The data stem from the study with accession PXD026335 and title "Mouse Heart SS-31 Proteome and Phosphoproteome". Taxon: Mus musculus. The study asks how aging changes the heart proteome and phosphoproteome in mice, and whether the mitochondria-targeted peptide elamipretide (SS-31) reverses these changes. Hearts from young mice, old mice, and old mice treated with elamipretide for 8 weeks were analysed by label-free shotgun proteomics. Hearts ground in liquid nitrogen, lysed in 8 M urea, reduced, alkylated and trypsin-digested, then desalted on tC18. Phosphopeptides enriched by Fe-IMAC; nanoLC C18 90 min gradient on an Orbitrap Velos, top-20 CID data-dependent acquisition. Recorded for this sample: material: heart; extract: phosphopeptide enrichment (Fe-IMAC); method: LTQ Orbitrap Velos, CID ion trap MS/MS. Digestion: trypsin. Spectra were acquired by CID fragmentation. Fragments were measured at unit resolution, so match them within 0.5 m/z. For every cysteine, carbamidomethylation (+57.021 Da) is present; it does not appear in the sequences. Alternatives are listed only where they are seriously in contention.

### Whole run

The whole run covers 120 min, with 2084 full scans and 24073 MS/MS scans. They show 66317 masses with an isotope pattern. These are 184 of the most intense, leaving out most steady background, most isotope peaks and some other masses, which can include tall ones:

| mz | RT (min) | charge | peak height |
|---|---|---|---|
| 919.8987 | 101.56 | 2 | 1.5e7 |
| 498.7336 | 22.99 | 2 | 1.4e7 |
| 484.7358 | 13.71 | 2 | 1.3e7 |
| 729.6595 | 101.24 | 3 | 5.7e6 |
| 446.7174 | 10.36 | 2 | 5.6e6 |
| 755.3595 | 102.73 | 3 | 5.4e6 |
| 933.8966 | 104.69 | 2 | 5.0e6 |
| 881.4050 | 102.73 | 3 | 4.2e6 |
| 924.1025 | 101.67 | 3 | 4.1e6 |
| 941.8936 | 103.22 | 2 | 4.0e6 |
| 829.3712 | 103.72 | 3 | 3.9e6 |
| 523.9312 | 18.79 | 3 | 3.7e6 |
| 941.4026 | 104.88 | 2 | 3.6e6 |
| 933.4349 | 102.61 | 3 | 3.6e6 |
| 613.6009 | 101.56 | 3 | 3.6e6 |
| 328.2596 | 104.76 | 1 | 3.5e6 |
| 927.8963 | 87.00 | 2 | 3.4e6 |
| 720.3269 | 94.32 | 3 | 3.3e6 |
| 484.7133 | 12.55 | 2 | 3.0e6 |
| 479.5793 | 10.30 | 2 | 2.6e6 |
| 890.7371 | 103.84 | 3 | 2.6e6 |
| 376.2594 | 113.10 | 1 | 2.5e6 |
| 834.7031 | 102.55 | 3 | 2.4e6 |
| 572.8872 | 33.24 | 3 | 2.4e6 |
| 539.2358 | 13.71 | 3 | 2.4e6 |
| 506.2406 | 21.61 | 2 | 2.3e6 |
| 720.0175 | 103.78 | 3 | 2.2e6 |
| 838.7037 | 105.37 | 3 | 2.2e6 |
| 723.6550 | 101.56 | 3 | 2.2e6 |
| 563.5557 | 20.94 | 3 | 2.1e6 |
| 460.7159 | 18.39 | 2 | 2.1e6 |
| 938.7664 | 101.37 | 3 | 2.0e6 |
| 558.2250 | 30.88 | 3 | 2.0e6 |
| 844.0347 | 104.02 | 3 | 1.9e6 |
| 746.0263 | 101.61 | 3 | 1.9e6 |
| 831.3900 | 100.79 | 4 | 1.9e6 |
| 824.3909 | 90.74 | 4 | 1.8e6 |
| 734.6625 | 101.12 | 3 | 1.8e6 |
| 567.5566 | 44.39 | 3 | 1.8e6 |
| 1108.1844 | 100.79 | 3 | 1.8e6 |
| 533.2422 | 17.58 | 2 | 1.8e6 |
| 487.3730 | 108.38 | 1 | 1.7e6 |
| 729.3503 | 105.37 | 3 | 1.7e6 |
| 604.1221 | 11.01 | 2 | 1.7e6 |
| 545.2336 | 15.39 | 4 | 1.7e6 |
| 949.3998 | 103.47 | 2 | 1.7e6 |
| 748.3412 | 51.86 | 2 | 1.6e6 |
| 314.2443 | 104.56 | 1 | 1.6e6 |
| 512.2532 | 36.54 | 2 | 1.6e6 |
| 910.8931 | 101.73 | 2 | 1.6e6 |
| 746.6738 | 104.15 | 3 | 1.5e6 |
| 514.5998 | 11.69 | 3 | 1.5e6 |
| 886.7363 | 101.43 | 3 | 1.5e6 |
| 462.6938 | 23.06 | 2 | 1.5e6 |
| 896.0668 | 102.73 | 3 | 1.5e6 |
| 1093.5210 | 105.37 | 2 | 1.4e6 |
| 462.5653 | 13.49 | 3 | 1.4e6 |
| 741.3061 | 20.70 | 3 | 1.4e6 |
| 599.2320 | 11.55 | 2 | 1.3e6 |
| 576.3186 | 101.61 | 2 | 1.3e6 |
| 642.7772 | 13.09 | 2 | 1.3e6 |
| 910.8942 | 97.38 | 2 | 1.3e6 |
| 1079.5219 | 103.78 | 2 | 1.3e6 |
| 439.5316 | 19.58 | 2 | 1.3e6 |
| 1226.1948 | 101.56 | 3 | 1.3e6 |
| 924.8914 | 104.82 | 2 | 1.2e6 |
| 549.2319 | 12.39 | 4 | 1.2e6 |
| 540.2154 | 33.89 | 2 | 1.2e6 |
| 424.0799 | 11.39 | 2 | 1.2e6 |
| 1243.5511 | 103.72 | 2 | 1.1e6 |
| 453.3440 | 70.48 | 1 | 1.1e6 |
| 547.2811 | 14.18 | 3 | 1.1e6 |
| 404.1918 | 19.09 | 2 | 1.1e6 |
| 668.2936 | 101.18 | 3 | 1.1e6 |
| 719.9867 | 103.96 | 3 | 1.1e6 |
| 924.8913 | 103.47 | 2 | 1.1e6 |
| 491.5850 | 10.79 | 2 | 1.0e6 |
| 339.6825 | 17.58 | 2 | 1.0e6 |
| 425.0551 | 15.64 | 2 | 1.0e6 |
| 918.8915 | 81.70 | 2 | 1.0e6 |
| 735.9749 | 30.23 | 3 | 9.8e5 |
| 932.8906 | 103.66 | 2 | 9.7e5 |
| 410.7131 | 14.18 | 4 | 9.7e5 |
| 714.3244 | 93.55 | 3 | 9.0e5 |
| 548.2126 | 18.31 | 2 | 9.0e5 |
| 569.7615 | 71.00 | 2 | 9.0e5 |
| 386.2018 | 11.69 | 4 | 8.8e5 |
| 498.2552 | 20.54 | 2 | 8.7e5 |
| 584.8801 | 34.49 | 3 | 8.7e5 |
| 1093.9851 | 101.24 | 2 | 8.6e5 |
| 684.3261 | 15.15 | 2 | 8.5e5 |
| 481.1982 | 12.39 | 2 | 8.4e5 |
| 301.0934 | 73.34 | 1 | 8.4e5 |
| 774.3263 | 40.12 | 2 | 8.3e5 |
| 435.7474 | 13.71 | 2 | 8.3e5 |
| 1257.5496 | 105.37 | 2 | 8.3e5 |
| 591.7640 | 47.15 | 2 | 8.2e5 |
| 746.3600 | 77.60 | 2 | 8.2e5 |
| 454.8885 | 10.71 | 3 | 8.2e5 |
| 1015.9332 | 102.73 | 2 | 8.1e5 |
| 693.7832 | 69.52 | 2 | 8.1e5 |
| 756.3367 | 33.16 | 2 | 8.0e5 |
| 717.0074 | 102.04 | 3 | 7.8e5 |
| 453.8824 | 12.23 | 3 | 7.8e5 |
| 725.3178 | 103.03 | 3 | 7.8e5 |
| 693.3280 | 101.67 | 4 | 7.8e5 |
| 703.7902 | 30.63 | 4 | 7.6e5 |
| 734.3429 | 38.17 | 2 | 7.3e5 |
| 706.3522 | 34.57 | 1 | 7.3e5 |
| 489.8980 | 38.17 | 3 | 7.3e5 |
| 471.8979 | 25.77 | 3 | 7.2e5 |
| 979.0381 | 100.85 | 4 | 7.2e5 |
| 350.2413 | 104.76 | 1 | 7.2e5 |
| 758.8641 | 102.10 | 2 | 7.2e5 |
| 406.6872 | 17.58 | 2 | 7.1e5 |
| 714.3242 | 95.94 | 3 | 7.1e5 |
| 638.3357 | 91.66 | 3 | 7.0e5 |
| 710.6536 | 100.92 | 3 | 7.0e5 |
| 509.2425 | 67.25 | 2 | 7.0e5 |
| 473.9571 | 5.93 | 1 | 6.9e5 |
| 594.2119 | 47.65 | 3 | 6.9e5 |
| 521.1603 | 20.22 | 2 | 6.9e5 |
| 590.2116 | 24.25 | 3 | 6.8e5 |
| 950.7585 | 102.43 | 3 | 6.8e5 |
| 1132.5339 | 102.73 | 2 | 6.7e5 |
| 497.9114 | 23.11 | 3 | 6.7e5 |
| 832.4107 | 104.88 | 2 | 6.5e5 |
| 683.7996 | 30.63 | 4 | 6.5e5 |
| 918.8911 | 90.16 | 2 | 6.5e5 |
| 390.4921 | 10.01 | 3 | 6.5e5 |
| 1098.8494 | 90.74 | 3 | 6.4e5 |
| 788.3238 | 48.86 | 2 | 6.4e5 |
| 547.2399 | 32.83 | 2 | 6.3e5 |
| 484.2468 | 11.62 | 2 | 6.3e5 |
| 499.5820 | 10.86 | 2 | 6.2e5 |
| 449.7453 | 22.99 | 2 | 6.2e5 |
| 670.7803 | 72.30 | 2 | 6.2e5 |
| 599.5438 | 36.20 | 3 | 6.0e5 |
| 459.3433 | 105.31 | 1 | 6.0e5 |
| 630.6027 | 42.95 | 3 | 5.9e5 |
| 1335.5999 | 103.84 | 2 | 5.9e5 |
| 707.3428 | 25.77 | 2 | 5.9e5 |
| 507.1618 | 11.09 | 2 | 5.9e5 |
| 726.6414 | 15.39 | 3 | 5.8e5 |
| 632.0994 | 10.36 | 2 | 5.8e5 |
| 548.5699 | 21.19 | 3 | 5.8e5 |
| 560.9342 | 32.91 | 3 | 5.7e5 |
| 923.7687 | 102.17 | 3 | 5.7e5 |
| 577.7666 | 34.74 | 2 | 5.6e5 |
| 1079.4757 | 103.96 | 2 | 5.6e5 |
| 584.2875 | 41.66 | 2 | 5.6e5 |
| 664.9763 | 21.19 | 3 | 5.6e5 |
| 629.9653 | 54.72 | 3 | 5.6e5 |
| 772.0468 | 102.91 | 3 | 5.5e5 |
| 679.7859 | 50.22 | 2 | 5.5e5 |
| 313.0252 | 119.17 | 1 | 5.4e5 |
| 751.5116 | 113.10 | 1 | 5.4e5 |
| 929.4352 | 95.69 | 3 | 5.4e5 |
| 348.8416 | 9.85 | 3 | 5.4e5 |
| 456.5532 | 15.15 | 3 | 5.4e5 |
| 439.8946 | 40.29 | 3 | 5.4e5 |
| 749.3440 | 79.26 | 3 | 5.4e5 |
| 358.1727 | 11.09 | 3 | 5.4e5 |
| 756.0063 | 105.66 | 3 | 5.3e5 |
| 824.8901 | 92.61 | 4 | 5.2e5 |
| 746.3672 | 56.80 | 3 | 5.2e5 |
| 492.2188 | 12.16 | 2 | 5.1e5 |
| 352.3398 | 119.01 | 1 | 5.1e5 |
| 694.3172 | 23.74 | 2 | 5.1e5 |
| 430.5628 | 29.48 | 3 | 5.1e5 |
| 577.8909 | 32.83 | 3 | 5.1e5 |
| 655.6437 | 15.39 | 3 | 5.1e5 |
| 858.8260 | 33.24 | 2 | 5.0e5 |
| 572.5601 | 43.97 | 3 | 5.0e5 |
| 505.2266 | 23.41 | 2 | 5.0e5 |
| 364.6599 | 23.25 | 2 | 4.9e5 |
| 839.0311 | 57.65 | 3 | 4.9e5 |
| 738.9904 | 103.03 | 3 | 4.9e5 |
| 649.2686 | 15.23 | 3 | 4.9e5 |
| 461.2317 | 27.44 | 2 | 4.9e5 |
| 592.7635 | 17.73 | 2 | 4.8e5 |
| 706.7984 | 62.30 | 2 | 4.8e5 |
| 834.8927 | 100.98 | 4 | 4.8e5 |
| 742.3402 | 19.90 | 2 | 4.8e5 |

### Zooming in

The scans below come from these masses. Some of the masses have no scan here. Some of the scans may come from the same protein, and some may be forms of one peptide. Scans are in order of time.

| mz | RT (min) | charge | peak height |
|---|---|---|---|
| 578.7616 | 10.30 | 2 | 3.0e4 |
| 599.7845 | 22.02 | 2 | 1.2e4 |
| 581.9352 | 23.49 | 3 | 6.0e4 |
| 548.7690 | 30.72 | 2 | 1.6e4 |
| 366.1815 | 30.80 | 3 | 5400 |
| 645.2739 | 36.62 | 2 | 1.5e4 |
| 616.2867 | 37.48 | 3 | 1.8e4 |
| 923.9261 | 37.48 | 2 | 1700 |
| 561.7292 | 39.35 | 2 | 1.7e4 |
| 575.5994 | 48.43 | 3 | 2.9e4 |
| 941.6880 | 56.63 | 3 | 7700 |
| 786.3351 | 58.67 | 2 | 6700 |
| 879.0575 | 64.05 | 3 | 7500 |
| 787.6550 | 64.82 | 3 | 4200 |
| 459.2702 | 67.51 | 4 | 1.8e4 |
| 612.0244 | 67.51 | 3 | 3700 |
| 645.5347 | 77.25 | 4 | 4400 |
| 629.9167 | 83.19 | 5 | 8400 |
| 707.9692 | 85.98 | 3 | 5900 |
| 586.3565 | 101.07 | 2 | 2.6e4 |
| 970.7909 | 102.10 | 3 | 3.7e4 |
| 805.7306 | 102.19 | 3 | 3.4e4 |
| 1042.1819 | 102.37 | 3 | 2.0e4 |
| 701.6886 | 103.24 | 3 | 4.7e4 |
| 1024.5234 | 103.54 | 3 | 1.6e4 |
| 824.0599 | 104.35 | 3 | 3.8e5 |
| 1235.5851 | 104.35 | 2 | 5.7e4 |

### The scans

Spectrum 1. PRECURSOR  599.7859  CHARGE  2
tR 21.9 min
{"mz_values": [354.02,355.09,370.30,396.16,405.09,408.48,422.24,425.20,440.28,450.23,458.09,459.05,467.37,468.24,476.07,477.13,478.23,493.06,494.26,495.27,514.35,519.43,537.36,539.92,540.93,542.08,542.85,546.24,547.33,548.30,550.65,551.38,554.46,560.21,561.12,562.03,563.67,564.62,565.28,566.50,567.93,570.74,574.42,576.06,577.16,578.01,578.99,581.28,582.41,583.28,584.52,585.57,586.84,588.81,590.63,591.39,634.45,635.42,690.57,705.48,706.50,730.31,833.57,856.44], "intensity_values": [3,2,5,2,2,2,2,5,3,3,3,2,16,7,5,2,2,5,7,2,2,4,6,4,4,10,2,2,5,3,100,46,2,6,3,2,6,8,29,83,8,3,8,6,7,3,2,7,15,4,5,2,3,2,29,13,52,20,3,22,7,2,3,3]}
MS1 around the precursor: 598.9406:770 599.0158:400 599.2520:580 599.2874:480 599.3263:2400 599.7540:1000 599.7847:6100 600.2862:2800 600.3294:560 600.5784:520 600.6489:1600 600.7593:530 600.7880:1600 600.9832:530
Assignment: S(ph)PTQAPPPPAR
Chance of being right: 70%
Alternative assignments: SPT(ph)QAPPPPAR, probability 25%
Positional isomers that this scan does not fully resolve.
Source protein: Sorbin and SH3 domain containing 2 (Sorbs2, D3Z0N2)
Labelled peaks, taking the likeliest candidate: 550.65 is p-H3PO4++; 634.45 is y6; 590.63 is p-H2O++; 565.28 is b5; 705.48 is y7; 635.42 is y6 isotope; 467.37 is b5-H3PO4; 706.50 is y7 isotope; 494.26 is b4; 547.33 is b5-H2O; 833.57 is y8; 440.28 is y4; 856.44 is b8; 396.16 is b4-H3PO4; 495.27 is b4 isotope

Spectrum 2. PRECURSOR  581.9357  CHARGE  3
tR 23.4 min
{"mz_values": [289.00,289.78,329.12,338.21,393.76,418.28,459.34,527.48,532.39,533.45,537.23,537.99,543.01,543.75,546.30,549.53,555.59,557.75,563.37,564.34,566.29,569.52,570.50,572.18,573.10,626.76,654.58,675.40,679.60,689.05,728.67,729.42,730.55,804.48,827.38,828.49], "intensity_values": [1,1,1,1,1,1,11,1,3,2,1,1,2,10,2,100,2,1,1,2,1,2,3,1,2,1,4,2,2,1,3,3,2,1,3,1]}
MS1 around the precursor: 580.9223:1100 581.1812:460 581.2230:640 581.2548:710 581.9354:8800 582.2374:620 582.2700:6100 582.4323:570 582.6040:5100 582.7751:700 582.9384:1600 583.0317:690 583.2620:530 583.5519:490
Assignment: RLS(ph)STSDIEEKENR
Chance of being right: 50%
Alternative assignments: RLSS(ph)TSDIEEKENR, probability 25%; RLSSTS(ph)DIEEKENR, probability 10%; RLSST(ph)SDIEEKENR, probability 10%
Positional isomers that this scan does not fully resolve.
Source protein: Protein phosphatase 1 regulatory subunit 12B (Ppp1r12b, Q8BG95)
Labelled peaks, taking the likeliest candidate: 549.53 is p-H3PO4+++; 459.34 is y7++; 654.58 is y11++; 729.42 is b7-H3PO4; 827.38 is b7; 730.55 is b7-H3PO4 isotope; 828.49 is b7 isotope

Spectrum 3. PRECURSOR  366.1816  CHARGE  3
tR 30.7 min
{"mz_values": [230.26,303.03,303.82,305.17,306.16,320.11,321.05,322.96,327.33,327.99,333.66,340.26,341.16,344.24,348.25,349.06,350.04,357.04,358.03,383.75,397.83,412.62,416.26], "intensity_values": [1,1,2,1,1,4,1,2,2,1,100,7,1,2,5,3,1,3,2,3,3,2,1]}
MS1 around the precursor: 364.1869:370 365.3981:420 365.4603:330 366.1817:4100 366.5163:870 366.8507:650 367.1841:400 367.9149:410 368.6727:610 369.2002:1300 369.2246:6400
Assignment: RYS(ph)PPIQR
Chance of being right: 90%
Source protein: Serine/arginine repetitive matrix protein 1 (Srrm1, Q52KI8)
Labelled peaks: 333.66 is p-H3PO4+++; 340.26 is y6-H3PO4++; 320.11 is b2; 397.83 is b6++

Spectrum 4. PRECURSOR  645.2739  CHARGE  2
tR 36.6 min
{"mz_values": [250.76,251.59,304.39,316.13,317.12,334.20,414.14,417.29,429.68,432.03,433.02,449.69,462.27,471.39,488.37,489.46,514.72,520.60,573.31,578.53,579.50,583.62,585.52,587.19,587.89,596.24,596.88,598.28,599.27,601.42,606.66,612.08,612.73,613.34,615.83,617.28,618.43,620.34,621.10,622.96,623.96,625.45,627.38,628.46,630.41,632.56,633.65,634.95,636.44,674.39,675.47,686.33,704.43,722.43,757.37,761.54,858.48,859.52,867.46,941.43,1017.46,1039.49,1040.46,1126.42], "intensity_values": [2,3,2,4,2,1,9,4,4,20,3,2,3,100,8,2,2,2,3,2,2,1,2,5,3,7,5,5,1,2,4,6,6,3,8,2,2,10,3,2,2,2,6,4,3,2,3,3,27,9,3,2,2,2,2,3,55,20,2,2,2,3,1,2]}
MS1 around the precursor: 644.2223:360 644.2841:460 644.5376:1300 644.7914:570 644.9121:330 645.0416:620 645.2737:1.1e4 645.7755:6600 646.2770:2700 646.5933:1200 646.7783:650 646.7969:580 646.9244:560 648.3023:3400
Assignment: YST(ph)PSGEALER
Chance of being right: 98%
Source protein: Isoform 3 of Titin (Ttn, A2ASS6-3)
Labelled peaks: 471.39 is y9-H3PO4++; 858.48 is y8; 636.44 is p-H2O++; 859.52 is y8 isotope; 432.03 is b3; 674.39 is y6; 414.14 is b3-H2O; 488.37 is y4; 598.28 is b5-H2O; 417.29 is y3; 433.02 is b3 isotope; 1039.49 is y9; 675.47 is y6 isotope; 761.54 is y7; 617.28 is y5; 941.43 is y9-H3PO4; 704.43 is b7-H3PO4; 489.46 is y4 isotope; 1017.46 is b10-H3PO4; 1040.46 is y9 isotope; 334.20 is b3-H3PO4

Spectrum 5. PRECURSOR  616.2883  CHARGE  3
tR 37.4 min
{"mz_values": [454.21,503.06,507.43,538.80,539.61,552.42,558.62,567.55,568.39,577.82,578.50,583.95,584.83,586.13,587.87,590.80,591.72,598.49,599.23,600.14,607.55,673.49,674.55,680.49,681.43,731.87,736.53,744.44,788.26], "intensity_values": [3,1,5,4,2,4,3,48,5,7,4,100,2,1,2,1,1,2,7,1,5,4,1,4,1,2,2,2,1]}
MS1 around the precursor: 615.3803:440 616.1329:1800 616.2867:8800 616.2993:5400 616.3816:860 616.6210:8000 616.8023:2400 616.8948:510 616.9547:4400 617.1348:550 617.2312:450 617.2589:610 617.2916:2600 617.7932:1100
Assignment: LRDPNAS(ph)PGDAGEQAIR
Chance of being right: 99%
Source protein: Vinculin (Vcl, Q64727)
Labelled peaks: 583.95 is p-H3PO4+++; 567.55 is b12-H3PO4++; 507.43 is y10++; 552.42 is b10++; 538.80 is b11-H3PO4++; 673.49 is y6; 587.87 is b11++; 744.44 is y7; 674.55 is y6 isotope

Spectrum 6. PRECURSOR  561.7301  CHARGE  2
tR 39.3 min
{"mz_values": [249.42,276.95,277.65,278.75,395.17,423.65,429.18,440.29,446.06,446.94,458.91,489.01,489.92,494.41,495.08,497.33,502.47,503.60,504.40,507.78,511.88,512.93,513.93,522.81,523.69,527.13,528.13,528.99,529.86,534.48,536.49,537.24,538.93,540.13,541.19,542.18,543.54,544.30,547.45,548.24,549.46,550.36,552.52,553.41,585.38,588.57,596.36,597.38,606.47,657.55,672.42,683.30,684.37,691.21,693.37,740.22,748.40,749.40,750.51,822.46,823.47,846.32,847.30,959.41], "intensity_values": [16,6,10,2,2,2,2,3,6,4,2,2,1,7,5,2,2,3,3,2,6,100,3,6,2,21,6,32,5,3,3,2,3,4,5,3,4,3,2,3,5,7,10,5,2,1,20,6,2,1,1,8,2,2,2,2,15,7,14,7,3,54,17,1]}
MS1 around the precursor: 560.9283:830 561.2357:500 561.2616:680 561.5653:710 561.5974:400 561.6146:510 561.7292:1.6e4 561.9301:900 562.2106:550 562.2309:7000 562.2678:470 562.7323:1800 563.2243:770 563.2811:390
Assignment: YLYRPES(ph)D
Chance of being right: 99%
Source protein: Unconventional myosin-XVIIIa (Myo18a, A0A4Y5WWJ7)
Labelled peaks: 512.93 is p-H3PO4++; 846.32 is y6; 527.13 is y4; 596.36 is b4; 847.30 is y6 isotope; 748.40 is y6-H3PO4; 552.52 is p-H2O++; 683.30 is y5; 749.40 is y6-H3PO4 isotope; 822.46 is b6; 597.38 is b4 isotope; 528.13 is y4 isotope; 440.29 is b3; 823.47 is b6 isotope; 429.18 is y4-H3PO4; 585.38 is y5-H3PO4; 684.37 is y5 isotope; 693.37 is b5

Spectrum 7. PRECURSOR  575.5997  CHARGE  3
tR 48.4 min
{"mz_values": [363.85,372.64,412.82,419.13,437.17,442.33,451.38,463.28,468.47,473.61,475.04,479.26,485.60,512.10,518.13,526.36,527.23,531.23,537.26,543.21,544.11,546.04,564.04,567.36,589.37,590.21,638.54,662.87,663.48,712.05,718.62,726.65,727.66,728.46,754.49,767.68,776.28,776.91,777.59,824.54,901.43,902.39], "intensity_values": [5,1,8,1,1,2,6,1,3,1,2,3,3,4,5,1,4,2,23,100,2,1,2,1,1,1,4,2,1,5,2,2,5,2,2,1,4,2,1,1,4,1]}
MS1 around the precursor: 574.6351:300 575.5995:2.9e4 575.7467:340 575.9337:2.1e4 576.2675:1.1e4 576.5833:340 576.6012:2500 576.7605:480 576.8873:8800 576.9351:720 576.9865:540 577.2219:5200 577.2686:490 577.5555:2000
Assignment: (ac)-MEFGKHEPGSS(ph)LKR
Chance of being right: 60%
Alternative assignments: (ac)-MEFGKHEPGS(ph)SLKR, probability 35%
Positional isomers that this scan does not fully resolve.
Source protein: Isoform 4 of Muscular LMNA-interacting protein (Mlip, Q5FW52-4) (or a close relative)
Labelled peaks, taking the likeliest candidate: 543.21 is p-H3PO4+++; 412.82 is y7++; 451.38 is b7++; 727.66 is y13-H3PO4++; 363.85 is y7-H3PO4++; 901.43 is b7; 638.54 is y11++; 902.39 is b7 isotope

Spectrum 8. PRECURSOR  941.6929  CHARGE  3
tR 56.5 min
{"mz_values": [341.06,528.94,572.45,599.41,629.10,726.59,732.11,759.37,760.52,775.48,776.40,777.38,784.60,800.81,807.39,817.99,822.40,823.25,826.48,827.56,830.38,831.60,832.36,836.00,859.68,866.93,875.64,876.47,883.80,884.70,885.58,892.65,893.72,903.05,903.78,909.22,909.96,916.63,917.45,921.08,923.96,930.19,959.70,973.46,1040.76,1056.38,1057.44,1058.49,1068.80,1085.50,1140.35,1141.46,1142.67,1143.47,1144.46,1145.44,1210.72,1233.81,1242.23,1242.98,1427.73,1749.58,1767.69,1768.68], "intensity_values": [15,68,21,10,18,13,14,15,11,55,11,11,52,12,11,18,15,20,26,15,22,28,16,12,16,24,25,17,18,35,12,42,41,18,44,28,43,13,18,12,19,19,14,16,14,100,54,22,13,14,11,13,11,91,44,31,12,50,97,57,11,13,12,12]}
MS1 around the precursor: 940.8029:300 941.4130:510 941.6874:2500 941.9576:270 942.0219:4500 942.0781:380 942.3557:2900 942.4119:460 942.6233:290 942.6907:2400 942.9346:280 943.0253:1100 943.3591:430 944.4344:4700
Assignment: GGPEPPAS(ph)SEM(ox)DDNSLSPEACYECK
Chance of being right: 50%
Alternative assignments: GGPEPPASS(ph)EM(ox)DDNSLSPEACYECK, probability 35%; GGPEPPASSEM(ox)DDNS(ph)LSPEACYECK, probability 5%
Positional isomers that this scan does not fully resolve.
Source protein: Fibrillin-1 (Fbn1, Q61554)
Labelled peaks, taking the likeliest candidate: 1056.38 is y8; 1242.23 is y21++; 1143.47 is y9; 528.94 is y8++; 775.48 is b15-H2O++; 1057.44 is y8 isotope; 784.60 is b15++; 1144.46 is y9 isotope; 884.70 is b17++; 875.64 is b17-H2O++; 830.38 is y6; 572.45 is y9++; 923.96 is b18-H2O++; 883.80 is b18-H3PO4++; 629.10 is y10++; 973.46 is y16-H2O++; 341.06 is b4; 759.37 is y5; 1749.58 is b17-H2O; 1767.69 is b17; 1768.68 is b17 isotope; 599.41 is y4

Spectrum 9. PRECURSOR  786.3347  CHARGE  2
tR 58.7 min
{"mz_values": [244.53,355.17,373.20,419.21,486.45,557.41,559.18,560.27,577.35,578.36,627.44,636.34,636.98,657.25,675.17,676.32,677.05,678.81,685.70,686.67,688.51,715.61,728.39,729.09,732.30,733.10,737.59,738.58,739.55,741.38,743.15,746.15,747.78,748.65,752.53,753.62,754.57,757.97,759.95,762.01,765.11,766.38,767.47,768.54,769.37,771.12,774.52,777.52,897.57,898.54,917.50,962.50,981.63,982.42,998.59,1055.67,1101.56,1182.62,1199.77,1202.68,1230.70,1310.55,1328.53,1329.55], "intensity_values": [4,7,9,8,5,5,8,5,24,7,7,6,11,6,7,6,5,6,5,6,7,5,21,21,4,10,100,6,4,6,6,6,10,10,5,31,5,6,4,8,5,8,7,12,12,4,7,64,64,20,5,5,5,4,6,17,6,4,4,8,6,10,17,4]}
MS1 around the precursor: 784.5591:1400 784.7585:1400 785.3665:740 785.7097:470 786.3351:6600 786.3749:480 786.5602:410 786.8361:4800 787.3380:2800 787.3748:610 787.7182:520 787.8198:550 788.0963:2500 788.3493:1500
Assignment: SDS(ph)FGTPNEAIEPK
Chance of being right: 85%
Alternative assignments: S(ph)DSFGTPNEAIEPK, probability 15%
Positional isomers that this scan does not fully resolve.
Source protein: Isoform 3 of Titin (Ttn, A2ASS6-3) (or a close relative)
Labelled peaks, taking the likeliest candidate: 737.59 is p-H3PO4++; 777.52 is p-H2O++; 897.57 is y8; 577.35 is b6-H3PO4; 898.54 is y8 isotope; 1328.53 is b12; 1055.67 is y10; 1310.55 is b12-H2O; 373.20 is y3; 419.21 is b4-H3PO4; 1202.68 is y11; 578.36 is b6-H3PO4 isotope; 675.17 is b6; 355.17 is y3-H2O; 1230.70 is b12-H3PO4; 1101.56 is b11-H3PO4; 998.59 is y9; 636.34 is y12-H3PO4++; 657.25 is b6-H2O; 557.41 is y5; 981.63 is y9-NH3; 917.50 is b9-H3PO4; 486.45 is y4; 1182.62 is b11-NH3; 1329.55 is b12 isotope

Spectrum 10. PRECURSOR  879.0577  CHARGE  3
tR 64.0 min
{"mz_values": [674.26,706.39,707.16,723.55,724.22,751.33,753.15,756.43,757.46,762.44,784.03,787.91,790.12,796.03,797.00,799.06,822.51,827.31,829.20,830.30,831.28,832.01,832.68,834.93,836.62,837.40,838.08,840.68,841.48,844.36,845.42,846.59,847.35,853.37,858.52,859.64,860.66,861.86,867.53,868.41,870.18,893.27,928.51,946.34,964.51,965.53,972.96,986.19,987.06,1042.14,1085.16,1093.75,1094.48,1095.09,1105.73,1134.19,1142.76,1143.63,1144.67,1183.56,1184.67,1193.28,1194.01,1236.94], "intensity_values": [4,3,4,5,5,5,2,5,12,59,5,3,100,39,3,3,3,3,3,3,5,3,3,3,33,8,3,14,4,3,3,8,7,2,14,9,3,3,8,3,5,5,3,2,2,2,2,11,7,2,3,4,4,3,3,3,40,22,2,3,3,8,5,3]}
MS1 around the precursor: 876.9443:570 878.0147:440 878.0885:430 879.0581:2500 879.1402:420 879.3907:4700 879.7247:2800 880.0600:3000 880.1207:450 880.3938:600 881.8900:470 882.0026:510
Assignment: YSTPSEGEIPERYST(ph)PSGEALER
Chance of being right: 45%
Alternative assignments: YSTPSEGEIPERYS(ph)TPSGEALER, probability 30%; YSTPSEGEIPERY(ph)STPSGEALER, probability 15%
Positional isomers that this scan does not fully resolve.
Source protein: Isoform 3 of Titin (Ttn, A2ASS6-3)
Labelled peaks, taking the likeliest candidate: 762.44 is y20+++; 1142.76 is y20++; 796.03 is y21+++; 836.62 is y14++; 858.52 is y8; 840.68 is b15-H3PO4++; 986.19 is y17++; 859.64 is y8 isotope; 846.59 is p-H3PO4+++; 964.51 is b9

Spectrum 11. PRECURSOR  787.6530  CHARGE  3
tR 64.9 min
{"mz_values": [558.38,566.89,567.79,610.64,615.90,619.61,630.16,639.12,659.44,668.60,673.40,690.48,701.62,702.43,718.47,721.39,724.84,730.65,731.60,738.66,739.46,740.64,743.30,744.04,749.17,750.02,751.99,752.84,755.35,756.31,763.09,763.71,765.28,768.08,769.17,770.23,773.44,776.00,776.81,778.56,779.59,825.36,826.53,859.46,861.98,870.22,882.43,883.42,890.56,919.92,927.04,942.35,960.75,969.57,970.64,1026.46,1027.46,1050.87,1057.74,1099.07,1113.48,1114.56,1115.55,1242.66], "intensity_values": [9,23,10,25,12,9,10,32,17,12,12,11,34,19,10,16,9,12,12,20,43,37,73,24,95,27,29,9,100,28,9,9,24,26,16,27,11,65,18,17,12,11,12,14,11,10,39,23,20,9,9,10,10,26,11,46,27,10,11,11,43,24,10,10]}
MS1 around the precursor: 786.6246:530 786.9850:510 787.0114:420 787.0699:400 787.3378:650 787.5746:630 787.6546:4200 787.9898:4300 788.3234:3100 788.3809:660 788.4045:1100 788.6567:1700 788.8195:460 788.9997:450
Assignment: AS(ph)SKGAGGYTCQSGSGWDEFTK
Chance of being right: 50%
Alternative assignments: ASS(ph)KGAGGYTCQSGSGWDEFTK, probability 45%
Positional isomers that this scan does not fully resolve.
Source protein: Desmoplakin (Dsp, E9Q557)
Labelled peaks, taking the likeliest candidate: 755.35 is p-H3PO4+++; 1026.46 is y9; 1113.48 is y10; 882.43 is y7; 701.62 is y12++; 639.12 is y5 or b7; 751.99 is y13++; 1027.46 is y9 isotope; 969.57 is y8; 1114.56 is y10 isotope; 883.42 is y7 isotope; 890.56 is y16++; 859.46 is b9; 668.60 is b13++; 861.98 is y15++ or b17++; 1057.74 is b20++; 970.64 is y8 isotope; 825.36 is y6; 942.35 is b10-H2O

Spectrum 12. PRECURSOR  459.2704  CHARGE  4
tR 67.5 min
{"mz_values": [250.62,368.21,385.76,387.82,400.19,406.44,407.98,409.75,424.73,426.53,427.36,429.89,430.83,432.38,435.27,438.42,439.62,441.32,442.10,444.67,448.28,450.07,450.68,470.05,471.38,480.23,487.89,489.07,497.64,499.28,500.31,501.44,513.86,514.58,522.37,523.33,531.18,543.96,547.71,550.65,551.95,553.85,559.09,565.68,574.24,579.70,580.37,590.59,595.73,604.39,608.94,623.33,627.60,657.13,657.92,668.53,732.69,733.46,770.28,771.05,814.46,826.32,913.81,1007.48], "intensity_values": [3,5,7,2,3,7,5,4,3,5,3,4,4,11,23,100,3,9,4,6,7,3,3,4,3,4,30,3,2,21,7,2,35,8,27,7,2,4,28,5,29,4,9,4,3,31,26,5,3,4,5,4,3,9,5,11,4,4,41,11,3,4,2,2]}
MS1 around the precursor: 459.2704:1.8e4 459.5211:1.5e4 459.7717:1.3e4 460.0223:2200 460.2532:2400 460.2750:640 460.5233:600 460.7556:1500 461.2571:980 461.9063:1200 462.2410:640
Assignment: PPTPEPLKVTFKPQVR
Chance of being right: 99%
Source protein: Caveolae-associated protein 4 (Cavin4, A2AMM0)
Labelled peaks: 438.42 is y11+++ or y7++; 770.28 is y13++; 513.86 is y13+++; 579.70 is y15+++; 487.89 is y8++; 551.95 is y9++; 547.71 is y14+++; 499.28 is y4; 668.53 is b12++; 432.38 is y11-H2O+++; 657.13 is y11++; 500.31 is y4 isotope; 604.39 is b11++; 430.83 is b8++

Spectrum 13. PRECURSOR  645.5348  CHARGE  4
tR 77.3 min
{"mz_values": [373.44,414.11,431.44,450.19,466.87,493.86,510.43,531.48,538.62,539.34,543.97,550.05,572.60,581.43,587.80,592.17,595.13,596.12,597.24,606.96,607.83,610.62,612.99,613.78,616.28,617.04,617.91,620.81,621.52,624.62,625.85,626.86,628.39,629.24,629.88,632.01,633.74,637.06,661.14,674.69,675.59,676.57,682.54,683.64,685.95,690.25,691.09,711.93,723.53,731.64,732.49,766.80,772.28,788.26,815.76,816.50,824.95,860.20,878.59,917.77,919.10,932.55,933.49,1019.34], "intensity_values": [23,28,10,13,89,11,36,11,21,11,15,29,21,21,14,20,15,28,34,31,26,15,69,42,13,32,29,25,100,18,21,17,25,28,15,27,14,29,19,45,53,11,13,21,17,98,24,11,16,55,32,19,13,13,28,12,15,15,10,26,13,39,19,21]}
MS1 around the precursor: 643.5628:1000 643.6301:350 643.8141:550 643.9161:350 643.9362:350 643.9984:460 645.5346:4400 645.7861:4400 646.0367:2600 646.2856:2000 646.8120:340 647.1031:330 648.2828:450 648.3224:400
Assignment: RSTS(ph)PHDVDLCLVSPCEFSHR
Chance of being right: 70%
Alternative assignments: RS(ph)TSPHDVDLCLVSPCEFSHR, probability 20%; RST(ph)SPHDVDLCLVSPCEFSHR, probability 10%
Positional isomers that this scan does not fully resolve.
Source protein: Microtubule-associated protein 1S (Map1s, Q8C052)
Labelled peaks, taking the likeliest candidate: 621.52 is p-H3PO4++++; 690.25 is y17+++; 466.87 is y7++; 731.64 is b12++; 675.59 is y5; 674.69 is b11++; 932.55 is y7; 510.43 is y8++; 414.11 is b4-H3PO4; 625.85 is b11-H3PO4++; 1019.34 is y8; 592.17 is b5-NH3; 933.49 is y7 isotope; 860.20 is y14++; 682.54 is b12-H3PO4++; 616.28 is y10++; 676.57 is y5 isotope

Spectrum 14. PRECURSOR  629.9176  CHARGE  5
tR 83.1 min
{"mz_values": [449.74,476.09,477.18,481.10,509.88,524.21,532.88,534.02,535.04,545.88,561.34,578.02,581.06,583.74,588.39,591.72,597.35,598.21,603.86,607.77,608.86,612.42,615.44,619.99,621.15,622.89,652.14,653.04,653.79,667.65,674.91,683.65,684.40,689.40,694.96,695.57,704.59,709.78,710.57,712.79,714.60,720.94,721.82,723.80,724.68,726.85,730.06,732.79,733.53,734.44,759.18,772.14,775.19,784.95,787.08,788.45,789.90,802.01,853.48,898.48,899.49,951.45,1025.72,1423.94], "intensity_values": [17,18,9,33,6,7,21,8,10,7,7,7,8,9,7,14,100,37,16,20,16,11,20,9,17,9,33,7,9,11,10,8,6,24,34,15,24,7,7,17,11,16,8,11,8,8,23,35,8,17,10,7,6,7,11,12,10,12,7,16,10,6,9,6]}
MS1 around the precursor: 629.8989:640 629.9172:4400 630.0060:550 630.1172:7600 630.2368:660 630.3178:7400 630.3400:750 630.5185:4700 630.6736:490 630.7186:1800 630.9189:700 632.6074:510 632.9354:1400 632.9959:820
Assignment: (fo)-ALSDHHVYLEGTLLKPNMVTPGHACTQK
Chance of being right: 35%
Source protein: Fructose-bisphosphate aldolase A (Aldoa, P05064), if the peptide is right
Labelled peaks: 597.35 is b10++; 732.79 is y20+++ or b13++; 694.96 is y19+++; 652.14 is y18+++; 689.40 is b6; 532.88 is b9++; 615.44 is y11++; 449.74 is y8++; 720.94 is y13++; 898.48 is y8; 788.45 is b7; 787.08 is y21+++; 899.49 is y8 isotope; 683.65 is b18+++; 784.95 is y14++; 853.48 is b15++; 951.45 is b8; 1423.94 is y25++

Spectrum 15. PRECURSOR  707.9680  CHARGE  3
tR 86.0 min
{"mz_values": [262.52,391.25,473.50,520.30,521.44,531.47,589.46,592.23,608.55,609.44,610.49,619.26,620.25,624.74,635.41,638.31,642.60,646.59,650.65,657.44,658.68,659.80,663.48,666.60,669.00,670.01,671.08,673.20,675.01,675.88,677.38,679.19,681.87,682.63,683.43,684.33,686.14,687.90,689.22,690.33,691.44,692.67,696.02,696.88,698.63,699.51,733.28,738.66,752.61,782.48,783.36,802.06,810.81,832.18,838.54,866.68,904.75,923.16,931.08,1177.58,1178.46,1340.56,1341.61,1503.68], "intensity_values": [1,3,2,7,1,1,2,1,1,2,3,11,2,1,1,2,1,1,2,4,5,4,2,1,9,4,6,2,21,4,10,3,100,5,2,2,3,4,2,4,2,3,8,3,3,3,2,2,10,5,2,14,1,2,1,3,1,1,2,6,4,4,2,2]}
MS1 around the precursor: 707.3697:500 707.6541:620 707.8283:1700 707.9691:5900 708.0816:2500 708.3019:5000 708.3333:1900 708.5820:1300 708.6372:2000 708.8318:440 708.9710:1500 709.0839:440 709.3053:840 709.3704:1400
Assignment: PPIELS(ph)SDEEYYVEESR
Chance of being right: 50%
Alternative assignments: PPIELSS(ph)DEEYYVEESR, probability 40%
Positional isomers that this scan does not fully resolve.
Source protein: Caveolae-associated protein 4 (Cavin4, A2AMM0)
Labelled peaks, taking the likeliest candidate: 802.06 is b13++; 619.26 is y5; 752.61 is b12++; 520.30 is y4; 1177.58 is b10; 671.08 is b11++; 782.48 is y6; 1340.56 is b11; 1178.46 is b10 isotope; 866.68 is b14++; 391.25 is y3; 620.25 is y5 isotope; 473.50 is y7++; 931.08 is b15++; 783.36 is y6 isotope; 1341.61 is b11 isotope; 1503.68 is b12; 521.44 is y4 isotope

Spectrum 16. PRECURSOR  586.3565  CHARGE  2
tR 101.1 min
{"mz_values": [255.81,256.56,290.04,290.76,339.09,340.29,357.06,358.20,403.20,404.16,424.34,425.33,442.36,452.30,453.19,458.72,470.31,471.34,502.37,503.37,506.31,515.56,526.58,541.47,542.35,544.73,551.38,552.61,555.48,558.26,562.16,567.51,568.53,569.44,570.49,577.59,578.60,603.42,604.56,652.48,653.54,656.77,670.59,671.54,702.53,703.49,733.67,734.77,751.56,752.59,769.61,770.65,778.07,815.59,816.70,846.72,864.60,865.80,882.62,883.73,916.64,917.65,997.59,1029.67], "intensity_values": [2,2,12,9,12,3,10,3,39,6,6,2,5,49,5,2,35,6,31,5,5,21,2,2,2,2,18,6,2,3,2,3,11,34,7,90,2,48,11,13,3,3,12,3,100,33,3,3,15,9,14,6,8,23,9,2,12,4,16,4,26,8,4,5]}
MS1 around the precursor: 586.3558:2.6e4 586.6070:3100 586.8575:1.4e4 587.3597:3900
Assignment: AALTIVTVLDR
Chance of being right: 99%
Source protein: Caveolae-associated protein 4 (Cavin4, A2AMM0)
Labelled peaks: 702.53 is y6; 577.59 is p-H2O++; 452.30 is b5-H2O; 603.42 is y5; 403.20 is y3; 470.31 is b5; 569.44 is b6; 703.49 is y6 isotope; 502.37 is y4; 916.64 is y8; 815.59 is y7; 515.56 is y9++; 551.38 is b6-H2O; 882.62 is b9; 751.56 is b8-H2O; 769.61 is b8; 652.48 is b7-H2O; 670.59 is b7; 864.60 is b9-H2O; 604.56 is y5 isotope; 752.59 is b8-H2O isotope; 816.70 is y7 isotope; 917.65 is y8 isotope; 570.49 is b6 isotope; 471.34 is b5 isotope; 404.16 is y3 isotope; 770.65 is b8 isotope; 1029.67 is y9; 453.19 is b5-H2O isotope; 503.37 is y4 isotope; 442.36 is a5; 997.59 is b10; 883.73 is b9 isotope; 653.54 is b7-H2O isotope; 671.54 is b7 isotope; 541.47 is a6

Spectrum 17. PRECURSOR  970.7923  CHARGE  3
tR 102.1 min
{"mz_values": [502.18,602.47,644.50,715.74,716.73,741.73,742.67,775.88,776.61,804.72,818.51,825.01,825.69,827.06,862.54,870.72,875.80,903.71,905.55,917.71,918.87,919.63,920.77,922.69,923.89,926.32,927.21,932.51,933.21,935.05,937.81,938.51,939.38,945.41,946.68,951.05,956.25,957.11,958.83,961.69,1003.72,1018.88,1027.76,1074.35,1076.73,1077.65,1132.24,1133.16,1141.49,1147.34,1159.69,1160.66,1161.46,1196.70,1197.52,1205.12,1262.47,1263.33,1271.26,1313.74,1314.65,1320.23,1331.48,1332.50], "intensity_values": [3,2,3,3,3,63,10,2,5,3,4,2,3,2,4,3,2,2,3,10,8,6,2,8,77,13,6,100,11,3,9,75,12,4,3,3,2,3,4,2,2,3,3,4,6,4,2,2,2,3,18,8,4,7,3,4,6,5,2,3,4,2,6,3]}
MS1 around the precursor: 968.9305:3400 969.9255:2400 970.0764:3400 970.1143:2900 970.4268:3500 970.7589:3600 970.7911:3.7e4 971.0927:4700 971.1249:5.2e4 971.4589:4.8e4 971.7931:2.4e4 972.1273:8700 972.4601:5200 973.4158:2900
Assignment: no reliable match

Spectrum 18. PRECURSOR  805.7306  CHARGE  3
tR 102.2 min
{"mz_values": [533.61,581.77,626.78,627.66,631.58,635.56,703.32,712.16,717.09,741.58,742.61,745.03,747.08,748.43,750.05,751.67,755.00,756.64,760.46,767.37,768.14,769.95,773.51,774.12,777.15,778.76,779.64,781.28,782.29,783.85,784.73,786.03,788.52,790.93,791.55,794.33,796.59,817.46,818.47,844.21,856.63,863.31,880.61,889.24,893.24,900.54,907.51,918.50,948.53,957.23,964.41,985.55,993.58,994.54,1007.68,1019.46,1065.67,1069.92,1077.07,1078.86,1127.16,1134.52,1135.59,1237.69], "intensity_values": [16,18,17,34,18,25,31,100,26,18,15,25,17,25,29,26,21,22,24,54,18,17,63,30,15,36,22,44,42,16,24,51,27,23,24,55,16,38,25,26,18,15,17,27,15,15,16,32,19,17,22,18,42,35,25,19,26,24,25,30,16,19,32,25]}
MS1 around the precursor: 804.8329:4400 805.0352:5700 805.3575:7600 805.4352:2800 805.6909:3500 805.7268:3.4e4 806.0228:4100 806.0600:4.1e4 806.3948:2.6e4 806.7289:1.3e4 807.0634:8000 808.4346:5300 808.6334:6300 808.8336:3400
Assignment: RLSLS(ph)QDLPFLM(ox)TGEQQDLK
Chance of being right: 55%
Alternative assignments: RLS(ph)LSQDLPFLM(ox)TGEQQDLK, probability 45%
Positional isomers that this scan does not fully resolve.
Source protein: Isoform 3 of Titin (Ttn, A2ASS6-3)
Labelled peaks, taking the likeliest candidate: 712.16 is y12++; 773.51 is p-H3PO4+++; 993.58 is b8; 817.46 is y7; 918.50 is y8; 1078.86 is b18++; 1065.67 is y9; 844.21 is b15-H3PO4++; 1237.69 is b10; 748.43 is b6-NH3; 818.47 is y7 isotope; 760.46 is y6; 957.23 is b16++; 900.54 is y8-H2O; 893.24 is b15++

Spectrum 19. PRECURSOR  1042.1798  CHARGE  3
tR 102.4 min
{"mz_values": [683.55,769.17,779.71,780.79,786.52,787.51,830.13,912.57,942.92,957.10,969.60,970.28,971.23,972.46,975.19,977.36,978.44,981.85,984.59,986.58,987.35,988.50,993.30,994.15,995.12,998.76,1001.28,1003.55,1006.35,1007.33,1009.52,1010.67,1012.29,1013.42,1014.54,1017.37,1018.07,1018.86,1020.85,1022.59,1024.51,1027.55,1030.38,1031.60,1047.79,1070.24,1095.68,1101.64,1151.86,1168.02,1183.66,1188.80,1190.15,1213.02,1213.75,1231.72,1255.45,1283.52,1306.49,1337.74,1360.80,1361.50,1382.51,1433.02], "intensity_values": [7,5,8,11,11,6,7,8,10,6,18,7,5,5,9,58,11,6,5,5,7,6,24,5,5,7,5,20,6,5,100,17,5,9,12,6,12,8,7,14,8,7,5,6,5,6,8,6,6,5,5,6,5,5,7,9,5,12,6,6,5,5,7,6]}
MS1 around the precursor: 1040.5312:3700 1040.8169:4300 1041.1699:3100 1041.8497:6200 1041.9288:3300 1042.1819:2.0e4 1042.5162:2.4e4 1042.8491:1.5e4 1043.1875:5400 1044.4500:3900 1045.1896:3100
Assignment: unidentified

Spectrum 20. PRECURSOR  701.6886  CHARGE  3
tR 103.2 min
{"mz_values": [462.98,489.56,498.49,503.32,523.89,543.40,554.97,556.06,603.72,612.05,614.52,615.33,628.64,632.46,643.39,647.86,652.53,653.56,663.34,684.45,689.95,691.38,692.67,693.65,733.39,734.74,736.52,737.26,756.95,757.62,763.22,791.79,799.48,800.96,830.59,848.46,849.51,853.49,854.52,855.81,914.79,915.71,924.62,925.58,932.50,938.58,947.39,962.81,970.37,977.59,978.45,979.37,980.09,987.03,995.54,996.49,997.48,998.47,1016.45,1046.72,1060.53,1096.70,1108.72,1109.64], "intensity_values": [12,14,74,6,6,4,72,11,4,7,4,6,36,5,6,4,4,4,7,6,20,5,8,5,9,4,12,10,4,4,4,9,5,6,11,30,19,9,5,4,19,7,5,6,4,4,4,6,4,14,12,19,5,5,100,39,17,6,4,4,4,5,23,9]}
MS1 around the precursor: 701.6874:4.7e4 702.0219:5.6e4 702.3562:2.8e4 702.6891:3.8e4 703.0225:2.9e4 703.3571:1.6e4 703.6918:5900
Assignment: PLEESSPIAAIFDTENLEK
Chance of being right: 99%
Source protein: Desmoplakin (Dsp, E9Q557)
Labelled peaks: 995.54 is y8; 498.49 is b10++; 554.97 is y9++ or b11++; 996.49 is y8 isotope; 628.64 is b12++; 848.46 is y7; 1108.72 is b11 or y9; 914.79 is b17++; 849.51 is y7 isotope; 979.37 is b18++; 977.59 is b10-H2O or y8-H2O; 736.52 is b14++; 462.98 is b9++; 733.39 is y6; 853.49 is b8; 643.39 is b6; 503.32 is y4; 800.96 is b15++; 924.62 is b9; 632.46 is y5; 854.52 is b8 isotope

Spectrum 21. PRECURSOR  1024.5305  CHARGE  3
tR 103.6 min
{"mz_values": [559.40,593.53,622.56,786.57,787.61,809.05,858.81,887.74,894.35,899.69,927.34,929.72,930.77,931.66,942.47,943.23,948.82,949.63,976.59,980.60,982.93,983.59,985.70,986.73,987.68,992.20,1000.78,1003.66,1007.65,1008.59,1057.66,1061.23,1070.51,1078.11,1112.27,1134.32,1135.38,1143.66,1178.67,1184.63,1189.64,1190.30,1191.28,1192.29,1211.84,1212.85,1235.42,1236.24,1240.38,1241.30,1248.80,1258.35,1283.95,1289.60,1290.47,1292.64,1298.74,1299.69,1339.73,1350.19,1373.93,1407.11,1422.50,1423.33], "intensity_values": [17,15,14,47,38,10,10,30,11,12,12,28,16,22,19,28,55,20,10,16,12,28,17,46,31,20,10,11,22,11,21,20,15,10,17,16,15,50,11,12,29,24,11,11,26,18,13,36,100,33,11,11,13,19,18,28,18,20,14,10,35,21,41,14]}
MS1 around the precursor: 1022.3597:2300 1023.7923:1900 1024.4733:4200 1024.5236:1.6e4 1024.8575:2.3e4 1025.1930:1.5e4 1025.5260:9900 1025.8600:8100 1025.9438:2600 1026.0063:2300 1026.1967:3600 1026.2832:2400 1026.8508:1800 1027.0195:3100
Assignment: (fo)-TVPPAVTGVTFLSGGQSEEEASINLNAINK
Chance of being right: 70%
Source protein: Fructose-bisphosphate aldolase A (Aldoa, P05064), if the peptide is right
Labelled peaks: 1240.38 is y24++; 1143.66 is b23++; 786.57 is y7; 986.73 is y9; 1422.50 is y28++; 1373.93 is y27++; 887.74 is y17++; 1189.64 is y23++; 1211.84 is b12; 1057.66 is y10; 1061.23 is y20++; 1212.85 is b12 isotope; 1298.74 is b13 or y12-NH3; 559.40 is y5; 593.53 is b6; 899.69 is y8

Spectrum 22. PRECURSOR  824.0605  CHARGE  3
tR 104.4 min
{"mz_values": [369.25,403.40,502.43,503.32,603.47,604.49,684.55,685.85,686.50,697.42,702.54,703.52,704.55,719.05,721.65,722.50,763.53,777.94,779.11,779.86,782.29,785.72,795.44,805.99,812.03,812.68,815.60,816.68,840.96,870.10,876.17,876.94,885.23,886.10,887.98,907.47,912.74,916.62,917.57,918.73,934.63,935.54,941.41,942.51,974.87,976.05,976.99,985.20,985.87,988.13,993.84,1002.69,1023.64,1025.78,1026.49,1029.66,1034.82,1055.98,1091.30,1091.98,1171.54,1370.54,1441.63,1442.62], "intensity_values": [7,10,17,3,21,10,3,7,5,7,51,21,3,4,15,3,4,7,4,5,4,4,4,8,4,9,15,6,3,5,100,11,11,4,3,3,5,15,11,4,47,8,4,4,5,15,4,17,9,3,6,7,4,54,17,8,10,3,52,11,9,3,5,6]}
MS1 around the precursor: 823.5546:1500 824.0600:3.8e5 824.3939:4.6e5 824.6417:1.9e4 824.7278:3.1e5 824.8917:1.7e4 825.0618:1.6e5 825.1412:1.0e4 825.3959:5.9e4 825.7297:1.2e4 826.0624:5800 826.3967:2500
Assignment: LS(ph)SVTEDEDQDAALTIVTVLDR
Chance of being right: 45%
Alternative assignments: LSS(ph)VTEDEDQDAALTIVTVLDR, probability 30%; LSSVT(ph)EDEDQDAALTIVTVLDR, probability 25%
Positional isomers that this scan does not fully resolve.
Source protein: Caveolae-associated protein 4 (Cavin4, A2AMM0)
Labelled peaks, taking the likeliest candidate: 876.17 is b16-H2O++; 1025.78 is b19-H2O++; 1091.30 is b20++; 702.54 is y6; 934.63 is b17++; 603.47 is y5; 703.52 is y6 isotope; 985.20 is b18++; 502.43 is y4; 815.60 is y7; 916.62 is y8; 721.65 is b13++; 976.05 is b18-H2O++; 885.23 is b16++; 917.57 is y8 isotope; 1034.82 is b19++; 403.40 is y3; 604.49 is y5 isotope; 985.87 is b19-H3PO4++; 1029.66 is y9; 685.85 is b12++; 697.42 is b6; 777.94 is b14++; 369.25 is b4-H3PO4; 1002.69 is y18++; 816.68 is y7 isotope; 1442.62 is b13 isotope; 1441.63 is b13; 941.41 is b8; 684.55 is y6-H2O; 503.32 is y4 isotope; 1370.54 is b12

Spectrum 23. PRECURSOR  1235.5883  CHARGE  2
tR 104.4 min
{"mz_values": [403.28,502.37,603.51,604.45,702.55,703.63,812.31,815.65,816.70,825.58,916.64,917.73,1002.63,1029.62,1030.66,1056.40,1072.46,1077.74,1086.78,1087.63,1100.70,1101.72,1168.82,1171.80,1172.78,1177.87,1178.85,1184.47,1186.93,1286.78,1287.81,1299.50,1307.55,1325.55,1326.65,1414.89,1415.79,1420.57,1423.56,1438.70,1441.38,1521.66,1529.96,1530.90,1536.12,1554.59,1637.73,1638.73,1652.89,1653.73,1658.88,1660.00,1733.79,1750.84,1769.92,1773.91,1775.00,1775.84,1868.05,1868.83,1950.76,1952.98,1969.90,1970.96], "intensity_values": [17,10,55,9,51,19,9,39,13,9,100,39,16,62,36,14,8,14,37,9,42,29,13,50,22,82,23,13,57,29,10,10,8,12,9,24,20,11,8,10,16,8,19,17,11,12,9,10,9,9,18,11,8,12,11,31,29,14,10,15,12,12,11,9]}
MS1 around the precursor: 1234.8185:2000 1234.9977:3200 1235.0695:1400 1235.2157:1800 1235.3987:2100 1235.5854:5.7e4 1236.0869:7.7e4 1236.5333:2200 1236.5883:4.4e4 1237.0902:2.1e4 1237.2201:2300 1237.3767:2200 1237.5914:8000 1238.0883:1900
Against scan 16, this peptide measures about 1298.46 Da heavier. Shared peaks include that scan's y3, y4, y5, y6, y7, y8 and y9. Shifted by that mass: scan 16's b6 to 1868.05 (b17 here).
Assignment: LS(ph)SVTEDEDQDAALTIVTVLDR
Chance of being right: 50%
Alternative assignments: LSS(ph)VTEDEDQDAALTIVTVLDR, probability 40%
Positional isomers that this scan does not fully resolve.
Source protein: Caveolae-associated protein 4 (Cavin4, A2AMM0)
Labelled peaks, taking the likeliest candidate: 916.64 is y8; 1029.62 is y9; 1186.93 is p-H3PO4++; 603.51 is y5; 702.55 is y6; 1171.80 is y11; 1100.70 is y10; 917.73 is y8 isotope; 815.65 is y7; 1086.78 is b10-H3PO4 or y20-H2O++; 1030.66 is y9 isotope; 1773.91 is y16; 1775.00 is y16 isotope; 1101.72 is y10 isotope; 1286.78 is y12; 1414.89 is y13; 1172.78 is y11 isotope; 1415.79 is y13 isotope; 703.63 is y6 isotope; 1529.96 is y14; 1658.88 is y15; 1530.90 is y14 isotope; 403.28 is y3; 1002.63 is y18++; 1441.38 is b13; 1056.40 is b9; 816.70 is y7 isotope; 1184.47 is b10; 1750.84 is b16-H2O; 1554.59 is b14; 1769.92 is b17-H3PO4; 1969.90 is b19-H3PO4; 1660.00 is y15 isotope; 1868.05 is b17; 1287.81 is y12 isotope; 1299.50 is b11; 502.37 is y4; 604.45 is y5 isotope; 1637.73 is b15-H2O; 812.31 is b7; 1970.96 is b19-H3PO4 isotope; 1423.56 is b13-H2O

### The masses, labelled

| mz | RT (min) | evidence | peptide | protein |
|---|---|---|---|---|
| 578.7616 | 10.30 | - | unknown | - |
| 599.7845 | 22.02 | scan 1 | S(ph)PTQAPPPPAR (site uncertain) | Sorbs2 |
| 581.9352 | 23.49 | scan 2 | RLS(ph)STSDIEEKENR (site uncertain) | Ppp1r12b |
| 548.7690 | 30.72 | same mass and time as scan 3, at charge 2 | RYS(ph)PPIQR | Srrm1 |
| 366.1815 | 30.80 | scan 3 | RYS(ph)PPIQR | Srrm1 |
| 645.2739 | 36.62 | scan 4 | YST(ph)PSGEALER | Ttn |
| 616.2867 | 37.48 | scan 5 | LRDPNAS(ph)PGDAGEQAIR | Vcl |
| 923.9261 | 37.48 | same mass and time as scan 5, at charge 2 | LRDPNAS(ph)PGDAGEQAIR | Vcl |
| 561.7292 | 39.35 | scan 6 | YLYRPES(ph)D | Myo18a |
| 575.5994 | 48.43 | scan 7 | (ac)-MEFGKHEPGSS(ph)LKR (site uncertain) | Mlip (or a close relative) |
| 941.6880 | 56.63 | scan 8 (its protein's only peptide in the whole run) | GGPEPPAS(ph)SEM(ox)DDNSLSPEACYECK (site uncertain) | Fbn1 (rests on one peptide) |
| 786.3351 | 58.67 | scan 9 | SDS(ph)FGTPNEAIEPK (site uncertain) | Ttn (or a close relative) |
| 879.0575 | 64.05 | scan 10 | YSTPSEGEIPERYST(ph)PSGEALER (site uncertain) | Ttn |
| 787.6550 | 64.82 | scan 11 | AS(ph)SKGAGGYTCQSGSGWDEFTK (site uncertain) | Dsp |
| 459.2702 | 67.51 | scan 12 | PPTPEPLKVTFKPQVR | Cavin4 |
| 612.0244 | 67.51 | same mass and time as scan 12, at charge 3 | PPTPEPLKVTFKPQVR | Cavin4 |
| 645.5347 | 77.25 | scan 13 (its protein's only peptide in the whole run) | RSTS(ph)PHDVDLCLVSPCEFSHR (site uncertain) | Map1s (rests on one peptide) |
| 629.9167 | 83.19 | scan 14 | (fo)-ALSDHHVYLEGTLLKPNMVTPGHACTQK (only a guess) | Aldoa, if the peptide is right |
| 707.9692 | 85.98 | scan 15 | PPIELS(ph)SDEEYYVEESR (site uncertain) | Cavin4 |
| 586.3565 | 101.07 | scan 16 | AALTIVTVLDR | Cavin4 |
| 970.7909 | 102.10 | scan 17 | unknown | - |
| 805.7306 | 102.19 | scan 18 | RLSLS(ph)QDLPFLM(ox)TGEQQDLK (site uncertain) | Ttn |
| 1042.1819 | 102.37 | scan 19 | unknown | - |
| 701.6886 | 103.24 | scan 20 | PLEESSPIAAIFDTENLEK | Dsp |
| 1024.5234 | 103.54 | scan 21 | (fo)-TVPPAVTGVTFLSGGQSEEEASINLNAINK (uncertain) | Aldoa, if the peptide is right |
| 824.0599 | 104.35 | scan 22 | LS(ph)SVTEDEDQDAALTIVTVLDR (site uncertain) | Cavin4 |
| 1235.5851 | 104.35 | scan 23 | LS(ph)SVTEDEDQDAALTIVTVLDR (site uncertain) | Cavin4 |

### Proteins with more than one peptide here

- Scans 4, 9, 10 and 18: 4 peptides of Isoform 3 of Titin (Ttn, A2ASS6-3). These scans cover residues 4718-4737, 4921-4943 and 5068-5081 of its 5508 residues. 1 of the peptides could also come from a close relative.
- Scans 11 and 20: 2 peptides of Desmoplakin (Dsp, E9Q557). These scans cover residues 176-197 and 2624-2642 of its 2883 residues.
- Scans 12, 15, 16, 22 and 23: 4 peptides of Caveolae-associated protein 4 (Cavin4, A2AMM0). These scans cover residues 18-39, 166-182 and 332-347 of its 362 residues.